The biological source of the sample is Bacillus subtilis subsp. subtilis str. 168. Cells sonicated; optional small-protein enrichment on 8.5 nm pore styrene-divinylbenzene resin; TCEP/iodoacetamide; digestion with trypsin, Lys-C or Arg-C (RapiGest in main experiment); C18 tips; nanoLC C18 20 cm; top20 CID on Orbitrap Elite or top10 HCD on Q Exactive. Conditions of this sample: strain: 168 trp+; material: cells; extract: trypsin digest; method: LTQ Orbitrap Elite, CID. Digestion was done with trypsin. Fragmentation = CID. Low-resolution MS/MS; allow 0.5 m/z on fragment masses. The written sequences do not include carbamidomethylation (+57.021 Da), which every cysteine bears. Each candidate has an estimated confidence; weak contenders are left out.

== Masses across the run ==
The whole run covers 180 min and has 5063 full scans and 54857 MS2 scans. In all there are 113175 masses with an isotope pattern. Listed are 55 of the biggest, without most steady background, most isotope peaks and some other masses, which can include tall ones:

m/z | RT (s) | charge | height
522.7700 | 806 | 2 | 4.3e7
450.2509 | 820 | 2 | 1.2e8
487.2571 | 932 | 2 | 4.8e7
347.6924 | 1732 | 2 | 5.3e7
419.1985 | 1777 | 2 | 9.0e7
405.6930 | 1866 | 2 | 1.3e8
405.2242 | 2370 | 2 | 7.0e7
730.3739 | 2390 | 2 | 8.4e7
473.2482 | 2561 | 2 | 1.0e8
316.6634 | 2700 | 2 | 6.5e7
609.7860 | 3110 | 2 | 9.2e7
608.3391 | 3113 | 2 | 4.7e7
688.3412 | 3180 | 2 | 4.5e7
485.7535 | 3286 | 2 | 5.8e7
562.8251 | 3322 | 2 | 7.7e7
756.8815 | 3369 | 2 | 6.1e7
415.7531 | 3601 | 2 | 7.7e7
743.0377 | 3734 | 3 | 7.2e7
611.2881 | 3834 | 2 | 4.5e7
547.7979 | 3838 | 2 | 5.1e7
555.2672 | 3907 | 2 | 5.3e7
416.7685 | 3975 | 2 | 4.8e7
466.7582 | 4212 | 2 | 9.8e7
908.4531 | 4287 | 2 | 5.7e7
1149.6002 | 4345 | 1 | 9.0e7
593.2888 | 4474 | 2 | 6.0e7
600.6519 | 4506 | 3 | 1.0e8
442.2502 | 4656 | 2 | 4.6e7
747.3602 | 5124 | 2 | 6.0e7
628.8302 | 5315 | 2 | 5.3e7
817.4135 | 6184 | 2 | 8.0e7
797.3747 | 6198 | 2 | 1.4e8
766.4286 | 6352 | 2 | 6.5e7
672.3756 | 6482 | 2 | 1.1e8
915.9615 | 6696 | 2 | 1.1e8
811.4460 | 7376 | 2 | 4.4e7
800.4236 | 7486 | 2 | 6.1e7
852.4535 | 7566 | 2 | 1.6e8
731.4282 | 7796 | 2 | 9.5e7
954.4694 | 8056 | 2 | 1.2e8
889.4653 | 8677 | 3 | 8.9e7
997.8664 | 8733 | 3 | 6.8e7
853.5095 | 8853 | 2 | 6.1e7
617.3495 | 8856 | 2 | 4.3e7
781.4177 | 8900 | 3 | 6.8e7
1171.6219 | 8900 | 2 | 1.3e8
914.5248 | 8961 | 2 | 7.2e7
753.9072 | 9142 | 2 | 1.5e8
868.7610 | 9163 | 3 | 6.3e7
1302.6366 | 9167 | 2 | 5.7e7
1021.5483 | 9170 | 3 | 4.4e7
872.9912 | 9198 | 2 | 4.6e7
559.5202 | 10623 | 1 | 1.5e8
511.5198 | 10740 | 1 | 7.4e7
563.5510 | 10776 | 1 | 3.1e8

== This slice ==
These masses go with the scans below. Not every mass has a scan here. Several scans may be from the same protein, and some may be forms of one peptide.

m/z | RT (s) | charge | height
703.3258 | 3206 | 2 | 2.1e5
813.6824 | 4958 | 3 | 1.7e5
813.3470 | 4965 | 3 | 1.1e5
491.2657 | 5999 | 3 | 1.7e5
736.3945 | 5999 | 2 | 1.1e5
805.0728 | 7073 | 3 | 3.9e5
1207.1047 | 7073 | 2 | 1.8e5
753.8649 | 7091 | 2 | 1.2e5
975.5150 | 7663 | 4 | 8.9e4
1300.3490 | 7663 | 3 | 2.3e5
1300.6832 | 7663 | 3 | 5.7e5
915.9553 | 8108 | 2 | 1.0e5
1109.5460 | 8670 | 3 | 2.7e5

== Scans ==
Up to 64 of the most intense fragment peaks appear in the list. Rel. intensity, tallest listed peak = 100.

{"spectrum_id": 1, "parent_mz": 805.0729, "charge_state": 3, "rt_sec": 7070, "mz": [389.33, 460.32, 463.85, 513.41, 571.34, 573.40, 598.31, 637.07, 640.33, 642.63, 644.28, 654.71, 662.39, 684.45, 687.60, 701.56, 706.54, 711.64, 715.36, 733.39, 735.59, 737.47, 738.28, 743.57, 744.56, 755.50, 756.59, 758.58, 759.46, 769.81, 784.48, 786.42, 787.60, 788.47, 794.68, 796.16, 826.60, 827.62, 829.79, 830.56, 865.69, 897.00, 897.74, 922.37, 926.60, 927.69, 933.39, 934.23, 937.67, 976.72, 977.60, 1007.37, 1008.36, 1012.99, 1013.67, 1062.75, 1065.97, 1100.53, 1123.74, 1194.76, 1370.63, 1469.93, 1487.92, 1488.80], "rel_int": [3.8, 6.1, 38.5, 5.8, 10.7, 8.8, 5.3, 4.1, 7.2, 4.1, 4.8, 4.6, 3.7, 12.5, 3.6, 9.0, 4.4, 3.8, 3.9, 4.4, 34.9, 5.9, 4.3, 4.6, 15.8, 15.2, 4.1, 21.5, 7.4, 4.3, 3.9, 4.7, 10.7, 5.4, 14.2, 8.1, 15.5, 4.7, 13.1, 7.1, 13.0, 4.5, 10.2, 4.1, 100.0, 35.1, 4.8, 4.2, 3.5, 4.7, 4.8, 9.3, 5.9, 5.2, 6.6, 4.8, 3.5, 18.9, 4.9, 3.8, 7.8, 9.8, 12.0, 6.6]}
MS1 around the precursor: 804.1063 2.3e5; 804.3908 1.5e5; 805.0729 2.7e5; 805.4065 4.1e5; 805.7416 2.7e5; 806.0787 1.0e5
Possible peptides:
1. ALDSAIIAAADECSVPAGGALAVDR (very strong, 99%)
Source protein: Methylenetetrahydrofolate--tRNA-(uracil-5-)-methyltransferase TrmFO (trmFO, P39815)
Ions assigned: y3 (389.33); y4 (460.32); y10^2 (463.85); y11^2 (513.41); b6 or b12^2 (571.34); y5 (573.40); y13^2 (637.07); b7 or y7-NH3 (684.45); y7 (701.56); b15-H2O^2 (735.59); b8-H2O (737.47); b15^2 (744.56); b8 (755.50); b8 13C (756.59); y8 (758.58); y8 13C (759.46); y16^2 (794.68); b9 (826.60); b9 13C (827.62); y9 or y17^2 (829.79); y18^2 (865.69); b10 (897.74); y19^2 (922.37); y10 (926.60); y10 13C (927.69); b21^2 (977.60); b23^2 (1062.75); b12-H2O (1123.74); b15-H2O (1469.93); b15 (1487.92); b15 13C (1488.80)

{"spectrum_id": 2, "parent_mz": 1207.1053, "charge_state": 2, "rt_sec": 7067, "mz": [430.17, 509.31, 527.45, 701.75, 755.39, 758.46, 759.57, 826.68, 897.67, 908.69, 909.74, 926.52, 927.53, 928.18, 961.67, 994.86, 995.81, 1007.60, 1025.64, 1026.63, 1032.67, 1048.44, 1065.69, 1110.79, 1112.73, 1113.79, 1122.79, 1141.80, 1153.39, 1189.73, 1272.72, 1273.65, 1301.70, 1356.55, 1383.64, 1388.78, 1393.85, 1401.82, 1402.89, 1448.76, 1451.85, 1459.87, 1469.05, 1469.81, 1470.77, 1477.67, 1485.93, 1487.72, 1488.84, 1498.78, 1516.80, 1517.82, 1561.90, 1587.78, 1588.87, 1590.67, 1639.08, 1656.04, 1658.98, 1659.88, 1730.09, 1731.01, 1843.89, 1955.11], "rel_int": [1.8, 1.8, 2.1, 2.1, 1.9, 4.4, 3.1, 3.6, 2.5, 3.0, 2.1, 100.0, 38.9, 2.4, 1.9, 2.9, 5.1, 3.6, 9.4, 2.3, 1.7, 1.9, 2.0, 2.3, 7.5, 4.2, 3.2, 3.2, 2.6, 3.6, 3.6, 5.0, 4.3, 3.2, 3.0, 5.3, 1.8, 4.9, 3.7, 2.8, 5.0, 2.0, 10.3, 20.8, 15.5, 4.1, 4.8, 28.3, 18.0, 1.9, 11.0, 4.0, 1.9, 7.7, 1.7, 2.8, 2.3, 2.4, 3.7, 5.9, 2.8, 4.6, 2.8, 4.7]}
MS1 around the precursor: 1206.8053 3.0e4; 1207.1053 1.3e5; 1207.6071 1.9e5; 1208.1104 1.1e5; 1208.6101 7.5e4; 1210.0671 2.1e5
Same neutral mass as scan 1, at another charge and at about the same time. Shared peaks include scan 1's b9, b10, b15, y8 and y10.
Possible peptides:
1. ALDSAIIAAADECSVPAGGALAVDR (strong, 90%)
Source protein: Methylenetetrahydrofolate--tRNA-(uracil-5-)-methyltransferase TrmFO (trmFO, P39815)
Ions assigned: y8 (758.46); b9 (826.68); b10 (897.67); y10-H2O (908.69); y10-H2O 13C (909.74); y10 (926.52); y10 13C (927.53); y11-H2O (1007.60); y11 (1025.64); y11 13C (1026.63); y12 (1112.73); y12 13C (1113.79); y13 (1272.72); a13 (1273.65); b13 (1301.70); y14-H2O (1383.64); b14 (1388.78); y14 (1401.82); y14 13C (1402.89); b15-H2O (1469.81); b15-H2O 13C (1470.77); b15 (1487.72); b15 13C (1488.84); y15-H2O (1498.78); y15 (1516.80); y15 13C (1517.82); y16 (1587.78); y16 13C (1588.87); y17 (1658.98)

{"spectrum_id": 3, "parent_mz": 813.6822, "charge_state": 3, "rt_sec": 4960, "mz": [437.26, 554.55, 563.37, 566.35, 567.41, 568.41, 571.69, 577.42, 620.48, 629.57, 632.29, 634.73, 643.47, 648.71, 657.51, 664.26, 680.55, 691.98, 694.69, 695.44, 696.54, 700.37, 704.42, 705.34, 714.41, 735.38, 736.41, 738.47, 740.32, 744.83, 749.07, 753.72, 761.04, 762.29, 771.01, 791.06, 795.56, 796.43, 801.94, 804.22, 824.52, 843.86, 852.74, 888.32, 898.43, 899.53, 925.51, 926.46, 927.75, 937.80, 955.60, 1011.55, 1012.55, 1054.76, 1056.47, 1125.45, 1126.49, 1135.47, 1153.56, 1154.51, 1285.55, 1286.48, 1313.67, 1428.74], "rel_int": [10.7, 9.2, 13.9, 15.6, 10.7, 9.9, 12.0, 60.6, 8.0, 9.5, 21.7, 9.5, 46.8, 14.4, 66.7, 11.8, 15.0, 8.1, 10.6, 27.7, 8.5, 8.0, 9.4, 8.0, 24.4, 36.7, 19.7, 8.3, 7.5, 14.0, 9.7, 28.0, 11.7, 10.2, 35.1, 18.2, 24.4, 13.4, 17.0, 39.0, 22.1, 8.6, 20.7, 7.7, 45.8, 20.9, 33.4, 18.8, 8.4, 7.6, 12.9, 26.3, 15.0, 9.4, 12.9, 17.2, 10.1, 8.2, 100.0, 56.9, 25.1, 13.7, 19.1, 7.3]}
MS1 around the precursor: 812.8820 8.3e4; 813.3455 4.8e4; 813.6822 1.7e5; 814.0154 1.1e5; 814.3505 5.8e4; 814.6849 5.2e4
Possible peptides:
1. YDKGEAAYLNCPMTEEEFDR picked at isotope +1 (very strong, 99%)
Source protein: Methylenetetrahydrofolate--tRNA-(uracil-5-)-methyltransferase TrmFO (trmFO, P39815)
Ions assigned: y3 (437.26); b10-H2O^2 (554.55); b10^2 (563.37); y4 (566.35); y9^2 (577.42); b11^2 (643.47); y10^2 (657.51); b6 (664.26); b12^2 (691.98); y5 (695.44); y5 13C (696.54); y11^2 (714.41); b7 (735.38); b7 13C (736.41); y12^2 (771.01); y6 (824.52); y13^2 (852.74); y14^2 (888.32); b8 (898.43); b8 13C (899.53); y7 (925.51); y7 13C (926.46); b9 (1011.55); b9 13C (1012.55); y8 (1056.47); b10 (1125.45); b10 13C (1126.49); y9-H2O (1135.47); y9 (1153.56); y9 13C (1154.51); b11 (1285.55); b11 13C (1286.48); y10 (1313.67)

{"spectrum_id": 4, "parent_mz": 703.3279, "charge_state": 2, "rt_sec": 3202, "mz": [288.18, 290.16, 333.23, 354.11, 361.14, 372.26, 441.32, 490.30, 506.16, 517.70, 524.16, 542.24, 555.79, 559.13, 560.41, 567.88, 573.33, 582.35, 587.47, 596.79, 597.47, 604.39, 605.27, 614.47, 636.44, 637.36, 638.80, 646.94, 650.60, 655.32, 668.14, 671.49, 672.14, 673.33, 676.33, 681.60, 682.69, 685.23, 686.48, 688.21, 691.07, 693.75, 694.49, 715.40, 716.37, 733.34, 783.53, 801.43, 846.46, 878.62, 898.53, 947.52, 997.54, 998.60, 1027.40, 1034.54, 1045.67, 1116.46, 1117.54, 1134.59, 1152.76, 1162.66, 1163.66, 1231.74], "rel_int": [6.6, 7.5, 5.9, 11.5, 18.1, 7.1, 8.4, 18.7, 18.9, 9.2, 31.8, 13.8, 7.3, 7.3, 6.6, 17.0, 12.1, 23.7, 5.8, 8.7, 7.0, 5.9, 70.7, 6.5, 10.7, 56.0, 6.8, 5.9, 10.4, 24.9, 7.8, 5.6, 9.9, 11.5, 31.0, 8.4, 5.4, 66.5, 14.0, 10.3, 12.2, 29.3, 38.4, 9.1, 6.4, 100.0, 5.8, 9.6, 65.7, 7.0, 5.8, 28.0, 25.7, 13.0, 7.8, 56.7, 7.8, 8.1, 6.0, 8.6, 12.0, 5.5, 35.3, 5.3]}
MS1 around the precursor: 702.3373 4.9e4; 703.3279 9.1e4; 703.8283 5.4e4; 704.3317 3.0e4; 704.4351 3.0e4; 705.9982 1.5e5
Possible peptides:
1. EIESTLQDEADR (very strong, 99%)
Source protein: Uncharacterized protein YccF (yccF, O34478)
Ions assigned: y2 (290.16); b3-H2O (354.11); y3 (361.14); b3 (372.26); b4-H2O (441.32); y4 (490.30); b5-H2O (542.24); b5 (560.41); y10-H2O^2 (573.33); y10^2 (582.35); y5 (605.27); y11^2 (638.80); b6-H2O (655.32); b6 (673.33); precursor-H2O^2 (694.49); y6-H2O (715.40); y6 (733.34); b7-H2O (783.53); b7 (801.43); y7 (846.46); b8-H2O (898.53); y8 (947.52); b9-H2O (1027.40); y9 (1034.54); b9 (1045.67); b10 (1116.46); b10 13C (1117.54); y10 (1163.66); b11 (1231.74)

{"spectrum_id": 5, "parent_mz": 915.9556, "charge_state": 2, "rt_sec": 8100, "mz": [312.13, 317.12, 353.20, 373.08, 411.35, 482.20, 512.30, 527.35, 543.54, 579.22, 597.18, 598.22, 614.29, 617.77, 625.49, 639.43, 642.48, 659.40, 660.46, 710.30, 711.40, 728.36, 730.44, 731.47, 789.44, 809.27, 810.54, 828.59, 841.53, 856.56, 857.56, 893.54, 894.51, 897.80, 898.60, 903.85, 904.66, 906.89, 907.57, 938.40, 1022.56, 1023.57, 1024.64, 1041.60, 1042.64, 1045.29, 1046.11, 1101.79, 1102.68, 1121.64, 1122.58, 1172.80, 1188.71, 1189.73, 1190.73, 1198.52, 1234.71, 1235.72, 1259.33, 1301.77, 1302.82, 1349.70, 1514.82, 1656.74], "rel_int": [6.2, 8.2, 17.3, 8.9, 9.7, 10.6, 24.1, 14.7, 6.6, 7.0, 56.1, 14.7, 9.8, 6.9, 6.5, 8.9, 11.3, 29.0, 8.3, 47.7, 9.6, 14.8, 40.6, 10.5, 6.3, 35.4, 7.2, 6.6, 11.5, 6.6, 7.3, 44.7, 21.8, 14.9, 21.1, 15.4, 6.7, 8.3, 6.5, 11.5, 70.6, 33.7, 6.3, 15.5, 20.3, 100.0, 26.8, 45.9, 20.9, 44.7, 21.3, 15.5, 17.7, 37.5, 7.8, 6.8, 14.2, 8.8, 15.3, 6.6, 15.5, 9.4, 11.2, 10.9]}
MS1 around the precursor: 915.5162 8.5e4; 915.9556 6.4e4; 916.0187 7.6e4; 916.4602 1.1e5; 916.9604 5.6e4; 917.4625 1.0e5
Possible peptides:
1. [-17.0265]-QIQEDLVEYAFTVHR (very strong, 99%)
Source protein: Uncharacterized protein YccF (yccF, O34478)
Ions assigned: y2 (312.13); b3 (353.20); y3 (411.35); b4 (482.20); y4 (512.30); b5-H2O (579.22); b5 (597.18); b5 13C (598.22); y10^2 (617.77); y5 (659.40); y5 13C (660.46); b6 (710.30); b6 13C (711.40); y6 (730.44); y6 13C (731.47); b7 (809.27); y7 (893.54); y7 13C (894.51); precursor-H2O^2 (906.89); b8 (938.40); y8 (1022.56); y8 13C (1023.57); y9 (1121.64); y9 13C (1122.58); y10 (1234.71); y10 13C (1235.72); b11-H2O (1301.77); y11 (1349.70); b14 (1656.74)

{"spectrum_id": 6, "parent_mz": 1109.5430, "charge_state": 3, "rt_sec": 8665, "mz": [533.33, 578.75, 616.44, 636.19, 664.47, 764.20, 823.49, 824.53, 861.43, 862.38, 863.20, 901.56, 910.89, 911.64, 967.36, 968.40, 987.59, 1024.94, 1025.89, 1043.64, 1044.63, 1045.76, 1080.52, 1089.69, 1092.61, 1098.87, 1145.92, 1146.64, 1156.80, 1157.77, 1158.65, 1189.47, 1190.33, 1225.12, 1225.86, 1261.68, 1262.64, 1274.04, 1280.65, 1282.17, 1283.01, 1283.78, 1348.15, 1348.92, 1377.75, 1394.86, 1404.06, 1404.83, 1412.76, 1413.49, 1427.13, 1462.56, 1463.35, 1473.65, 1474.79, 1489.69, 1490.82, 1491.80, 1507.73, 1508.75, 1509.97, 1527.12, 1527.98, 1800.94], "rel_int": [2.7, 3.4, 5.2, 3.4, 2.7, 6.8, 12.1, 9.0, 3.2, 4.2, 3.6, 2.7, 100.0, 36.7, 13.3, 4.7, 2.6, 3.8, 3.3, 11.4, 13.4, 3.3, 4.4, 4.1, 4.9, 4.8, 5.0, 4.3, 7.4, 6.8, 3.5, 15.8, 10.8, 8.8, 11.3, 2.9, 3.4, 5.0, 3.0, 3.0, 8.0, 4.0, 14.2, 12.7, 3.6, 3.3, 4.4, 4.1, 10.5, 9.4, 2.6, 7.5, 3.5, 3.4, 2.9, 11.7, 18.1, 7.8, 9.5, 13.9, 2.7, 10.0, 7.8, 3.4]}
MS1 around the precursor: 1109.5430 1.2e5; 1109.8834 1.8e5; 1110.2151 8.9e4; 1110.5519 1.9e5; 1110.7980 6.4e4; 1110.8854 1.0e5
Possible peptides:
1. QFEVEMDASNQDLPPVGSLILGYPIHEAEK (strong, 90%)
Source protein: Uncharacterized protein YccF (yccF, O34478)
Ions assigned: b5-NH3 (616.44); y7 (823.49); b7-H2O (861.43); y17^2 (910.89); y18^2 (967.36); y19^2 (1024.94); y9 (1043.64); y21^2 (1145.92); y10 (1156.80); y10 13C (1157.77); y22^2 (1189.47); y23^2 (1225.12); b11-H2O (1261.68); b11-NH3 (1262.64); y24^2 (1282.17); y25^2 (1348.15); b13-H2O (1489.69); b27^2 or b13-NH3 (1490.82); b13 (1507.73); b16 (1800.94)

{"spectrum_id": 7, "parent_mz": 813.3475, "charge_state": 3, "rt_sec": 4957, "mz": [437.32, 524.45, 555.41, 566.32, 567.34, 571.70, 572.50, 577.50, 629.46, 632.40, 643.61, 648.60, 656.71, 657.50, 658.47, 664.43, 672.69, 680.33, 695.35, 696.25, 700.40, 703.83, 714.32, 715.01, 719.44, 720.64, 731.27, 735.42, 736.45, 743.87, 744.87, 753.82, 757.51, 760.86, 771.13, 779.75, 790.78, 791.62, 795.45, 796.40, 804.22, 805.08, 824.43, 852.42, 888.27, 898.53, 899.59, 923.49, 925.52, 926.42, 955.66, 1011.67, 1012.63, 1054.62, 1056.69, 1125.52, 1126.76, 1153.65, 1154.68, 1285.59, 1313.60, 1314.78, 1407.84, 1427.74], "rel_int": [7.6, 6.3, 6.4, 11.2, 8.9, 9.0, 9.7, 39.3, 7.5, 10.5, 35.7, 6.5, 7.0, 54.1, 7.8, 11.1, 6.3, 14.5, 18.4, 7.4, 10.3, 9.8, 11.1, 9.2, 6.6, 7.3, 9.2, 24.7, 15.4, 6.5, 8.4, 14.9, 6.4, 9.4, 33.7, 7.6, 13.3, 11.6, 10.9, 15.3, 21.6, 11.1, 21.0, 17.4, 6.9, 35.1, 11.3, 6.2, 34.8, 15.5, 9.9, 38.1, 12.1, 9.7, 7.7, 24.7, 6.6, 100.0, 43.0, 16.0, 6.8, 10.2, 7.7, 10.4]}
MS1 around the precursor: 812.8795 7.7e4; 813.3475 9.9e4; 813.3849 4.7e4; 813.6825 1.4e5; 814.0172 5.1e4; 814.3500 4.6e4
Possible peptides:
1. YDKGEAAYLNCPMTEEEFDR (very strong, 99%)
Source protein: Methylenetetrahydrofolate--tRNA-(uracil-5-)-methyltransferase TrmFO (trmFO, P39815)
Ions assigned: y3 (437.32); y4 (566.32); y9^2 (577.50); b11^2 (643.61); y10^2 (657.50); b6 (664.43); y5 (695.35); y5 13C (696.25); y11^2 (714.32); b7 (735.42); b7 13C (736.45); b13^2 (757.51); y12^2 (771.13); y6 (824.43); y13^2 (852.42); y14^2 (888.27); b8 (898.53); b8 13C (899.59); y15^2 (923.49); y7 (925.52); y7 13C (926.42); b9 (1011.67); b9 13C (1012.63); y8 (1056.69); b10 (1125.52); y9 (1153.65); y9 13C (1154.68); b11 (1285.59); y10 (1313.60); y11 (1427.74)

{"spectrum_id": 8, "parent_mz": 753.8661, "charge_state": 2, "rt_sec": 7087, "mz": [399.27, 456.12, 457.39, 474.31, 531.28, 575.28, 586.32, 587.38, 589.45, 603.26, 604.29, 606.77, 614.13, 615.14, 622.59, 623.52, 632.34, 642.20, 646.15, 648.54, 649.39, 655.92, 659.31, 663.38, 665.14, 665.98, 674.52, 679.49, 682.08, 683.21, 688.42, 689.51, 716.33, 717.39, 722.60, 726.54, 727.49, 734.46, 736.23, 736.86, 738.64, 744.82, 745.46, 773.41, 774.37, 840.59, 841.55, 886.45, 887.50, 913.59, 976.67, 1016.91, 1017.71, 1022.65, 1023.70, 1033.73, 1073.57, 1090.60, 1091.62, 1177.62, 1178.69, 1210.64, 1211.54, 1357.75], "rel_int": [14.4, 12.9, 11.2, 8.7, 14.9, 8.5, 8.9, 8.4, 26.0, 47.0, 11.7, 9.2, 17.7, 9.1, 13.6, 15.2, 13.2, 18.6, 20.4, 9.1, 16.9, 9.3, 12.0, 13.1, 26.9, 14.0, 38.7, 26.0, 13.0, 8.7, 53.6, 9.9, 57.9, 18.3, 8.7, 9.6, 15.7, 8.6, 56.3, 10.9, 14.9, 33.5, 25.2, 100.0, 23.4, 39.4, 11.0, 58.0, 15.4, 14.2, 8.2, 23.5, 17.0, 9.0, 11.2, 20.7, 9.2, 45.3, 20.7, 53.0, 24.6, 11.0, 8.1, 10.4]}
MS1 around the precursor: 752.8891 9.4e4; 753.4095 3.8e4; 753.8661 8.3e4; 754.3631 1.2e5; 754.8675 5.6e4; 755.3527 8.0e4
Possible peptides:
1. ESISGFINQHDFL (very strong, 99%)
Source protein: Uncharacterized protein YccF (yccF, O34478)
Ions assigned: b4-H2O (399.27); b5 (474.31); y4 (531.28); y10^2 (589.45); b6-H2O (603.26); b6-H2O 13C (604.29); y5 (659.31); b12^2 (688.42); b7-H2O (716.33); b7-H2O 13C (717.39); b7 (734.46); precursor-H2O^2 (744.82); y6 (773.41); y6 13C (774.37); y7 (886.45); y7 13C (887.50); b9 (976.67); y9-NH3 (1073.57); y9 (1090.60); y9 13C (1091.62); y10 (1177.62); y10 13C (1178.69); b11-H2O (1210.64); b12-H2O (1357.75)

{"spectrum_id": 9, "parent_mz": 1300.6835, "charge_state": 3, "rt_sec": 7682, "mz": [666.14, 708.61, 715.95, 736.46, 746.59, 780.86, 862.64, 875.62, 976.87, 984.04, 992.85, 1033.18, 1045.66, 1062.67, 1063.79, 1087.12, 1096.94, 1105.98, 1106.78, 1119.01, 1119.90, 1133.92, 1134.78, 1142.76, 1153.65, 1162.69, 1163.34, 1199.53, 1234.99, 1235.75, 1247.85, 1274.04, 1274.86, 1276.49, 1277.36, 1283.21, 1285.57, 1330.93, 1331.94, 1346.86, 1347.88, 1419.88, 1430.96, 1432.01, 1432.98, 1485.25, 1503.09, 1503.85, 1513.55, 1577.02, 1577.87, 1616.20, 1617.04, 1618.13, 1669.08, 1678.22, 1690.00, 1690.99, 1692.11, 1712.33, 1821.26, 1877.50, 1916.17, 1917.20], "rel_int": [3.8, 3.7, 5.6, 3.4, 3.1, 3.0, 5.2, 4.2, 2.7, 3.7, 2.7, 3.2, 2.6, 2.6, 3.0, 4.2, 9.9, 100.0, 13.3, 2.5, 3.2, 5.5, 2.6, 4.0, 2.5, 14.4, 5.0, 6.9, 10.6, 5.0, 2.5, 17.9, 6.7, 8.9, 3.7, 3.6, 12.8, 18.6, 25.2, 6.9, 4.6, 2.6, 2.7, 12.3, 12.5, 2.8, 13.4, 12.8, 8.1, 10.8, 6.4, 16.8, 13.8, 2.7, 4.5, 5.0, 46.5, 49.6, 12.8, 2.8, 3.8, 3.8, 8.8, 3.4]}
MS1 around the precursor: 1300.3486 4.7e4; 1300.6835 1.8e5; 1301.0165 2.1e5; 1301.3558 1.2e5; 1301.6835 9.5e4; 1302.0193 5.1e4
Possible peptides: unidentified

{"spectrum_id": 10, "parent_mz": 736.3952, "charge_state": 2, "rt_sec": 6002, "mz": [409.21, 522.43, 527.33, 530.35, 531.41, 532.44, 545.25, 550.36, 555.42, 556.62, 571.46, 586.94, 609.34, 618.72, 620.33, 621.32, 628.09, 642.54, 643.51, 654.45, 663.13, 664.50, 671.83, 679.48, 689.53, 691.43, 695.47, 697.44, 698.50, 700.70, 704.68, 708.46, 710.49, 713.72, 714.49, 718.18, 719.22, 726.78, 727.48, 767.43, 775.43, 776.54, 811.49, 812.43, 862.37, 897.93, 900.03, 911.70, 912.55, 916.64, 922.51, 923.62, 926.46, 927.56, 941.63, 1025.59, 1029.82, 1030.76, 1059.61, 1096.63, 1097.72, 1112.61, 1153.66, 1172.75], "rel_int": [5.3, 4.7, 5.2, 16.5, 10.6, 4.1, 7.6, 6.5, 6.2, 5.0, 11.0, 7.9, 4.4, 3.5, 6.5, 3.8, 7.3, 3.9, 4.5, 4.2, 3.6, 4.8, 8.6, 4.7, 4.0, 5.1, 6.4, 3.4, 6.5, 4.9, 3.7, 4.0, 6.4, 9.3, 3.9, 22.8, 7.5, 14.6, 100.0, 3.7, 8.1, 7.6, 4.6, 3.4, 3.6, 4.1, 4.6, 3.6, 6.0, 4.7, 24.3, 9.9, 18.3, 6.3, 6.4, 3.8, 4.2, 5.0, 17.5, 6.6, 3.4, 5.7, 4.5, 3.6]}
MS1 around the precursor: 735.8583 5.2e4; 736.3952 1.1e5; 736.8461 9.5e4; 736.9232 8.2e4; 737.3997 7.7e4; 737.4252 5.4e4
Possible peptides:
1. EGIIHFEDVITAK (very strong, 99%)
Source protein: Uncharacterized protein YccF (yccF, O34478)
Ions assigned: a5 (522.43); y9^2 (530.35); y5 (531.41); b5 (550.36); y12^2 (671.83); b6-H2O (679.48); b6 (697.44); precursor-H2O^2 (727.48); y7 (775.43); y8 (922.51); y8 13C (923.62); b8 (941.63); y9 (1059.61); b10 (1153.66); y10 (1172.75)

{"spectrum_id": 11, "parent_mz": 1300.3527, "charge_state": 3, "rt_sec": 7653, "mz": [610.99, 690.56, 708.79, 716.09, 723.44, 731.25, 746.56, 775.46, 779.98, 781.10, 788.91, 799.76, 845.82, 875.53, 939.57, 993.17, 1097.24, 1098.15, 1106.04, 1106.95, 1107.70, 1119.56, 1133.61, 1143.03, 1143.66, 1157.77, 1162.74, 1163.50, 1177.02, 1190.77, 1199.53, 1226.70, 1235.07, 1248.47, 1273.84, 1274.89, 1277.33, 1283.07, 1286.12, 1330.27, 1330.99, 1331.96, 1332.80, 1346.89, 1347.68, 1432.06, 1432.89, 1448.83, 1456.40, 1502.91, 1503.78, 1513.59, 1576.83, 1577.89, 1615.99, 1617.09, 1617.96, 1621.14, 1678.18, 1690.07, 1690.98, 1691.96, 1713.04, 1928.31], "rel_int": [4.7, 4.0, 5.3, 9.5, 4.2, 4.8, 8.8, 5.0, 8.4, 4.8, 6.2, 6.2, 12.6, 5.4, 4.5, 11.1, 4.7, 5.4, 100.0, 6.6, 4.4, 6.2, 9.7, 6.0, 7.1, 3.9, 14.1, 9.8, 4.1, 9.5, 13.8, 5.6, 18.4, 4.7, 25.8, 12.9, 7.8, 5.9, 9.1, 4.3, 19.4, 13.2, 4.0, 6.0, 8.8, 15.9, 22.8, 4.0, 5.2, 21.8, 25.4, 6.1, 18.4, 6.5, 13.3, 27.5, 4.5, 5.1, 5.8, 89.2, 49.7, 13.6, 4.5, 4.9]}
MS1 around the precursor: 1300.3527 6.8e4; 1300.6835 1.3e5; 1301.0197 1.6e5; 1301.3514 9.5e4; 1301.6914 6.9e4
Possible peptides:
1. NHPNVTVINEEVTEIPEGPTIIATGPLTSESLSAQLK (strong, 90%)
Source protein: Methylenetetrahydrofolate--tRNA-(uracil-5-)-methyltransferase TrmFO (trmFO, P39815)
Ions assigned: y7 (746.56); b14^2 (788.91); b15^2 (845.82); y22^2 (1106.04); b21-H2O^2 (1133.61); b21^2 (1143.03); b22^2 (1199.53); y24^2 (1226.70); b23^2 (1235.07); y12 (1273.84); y12 13C (1274.89); y25^2 (1277.33); y13 (1330.99); y13 13C (1331.96); b12 (1346.89); y14 (1432.06); y15 (1502.91); b29-H2O^2 or y29-H2O^2 (1503.78); b14 (1576.83); b14 13C (1577.89); y16 (1615.99); b31^2 (1621.14); b15 (1690.07); b15 13C (1690.98)

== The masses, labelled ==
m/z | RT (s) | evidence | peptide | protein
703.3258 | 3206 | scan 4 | EIESTLQDEADR | yccF
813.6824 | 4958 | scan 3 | YDKGEAAYLNCPMTEEEFDR picked at isotope +1 | trmFO
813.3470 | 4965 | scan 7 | YDKGEAAYLNCPMTEEEFDR | trmFO
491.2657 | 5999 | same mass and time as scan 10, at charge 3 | EGIIHFEDVITAK | yccF
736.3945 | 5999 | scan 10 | EGIIHFEDVITAK | yccF
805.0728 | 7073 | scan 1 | ALDSAIIAAADECSVPAGGALAVDR | trmFO
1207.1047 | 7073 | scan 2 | ALDSAIIAAADECSVPAGGALAVDR | trmFO
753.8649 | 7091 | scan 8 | ESISGFINQHDFL | yccF
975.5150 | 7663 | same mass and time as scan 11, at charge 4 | NHPNVTVINEEVTEIPEGPTIIATGPLTSESLSAQLK | trmFO
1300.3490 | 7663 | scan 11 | NHPNVTVINEEVTEIPEGPTIIATGPLTSESLSAQLK | trmFO
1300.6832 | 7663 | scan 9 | unknown | -
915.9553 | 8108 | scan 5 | [-17.0265]-QIQEDLVEYAFTVHR | yccF
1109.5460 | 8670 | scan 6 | QFEVEMDASNQDLPPVGSLILGYPIHEAEK | yccF

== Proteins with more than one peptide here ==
- Scans 1, 2, 3, 7 and 11: 3 peptides of Methylenetetrahydrofolate--tRNA-(uracil-5-)-methyltransferase TrmFO (trmFO, P39815). These scans cover residues 75-99, 112-148 and 182-201 of its 435 residues.
- Scans 4, 5, 6, 8 and 10: 5 peptides of Uncharacterized protein YccF (yccF, O34478). These scans cover residues 40-67, 137-179 and 340-351 of its 358 residues.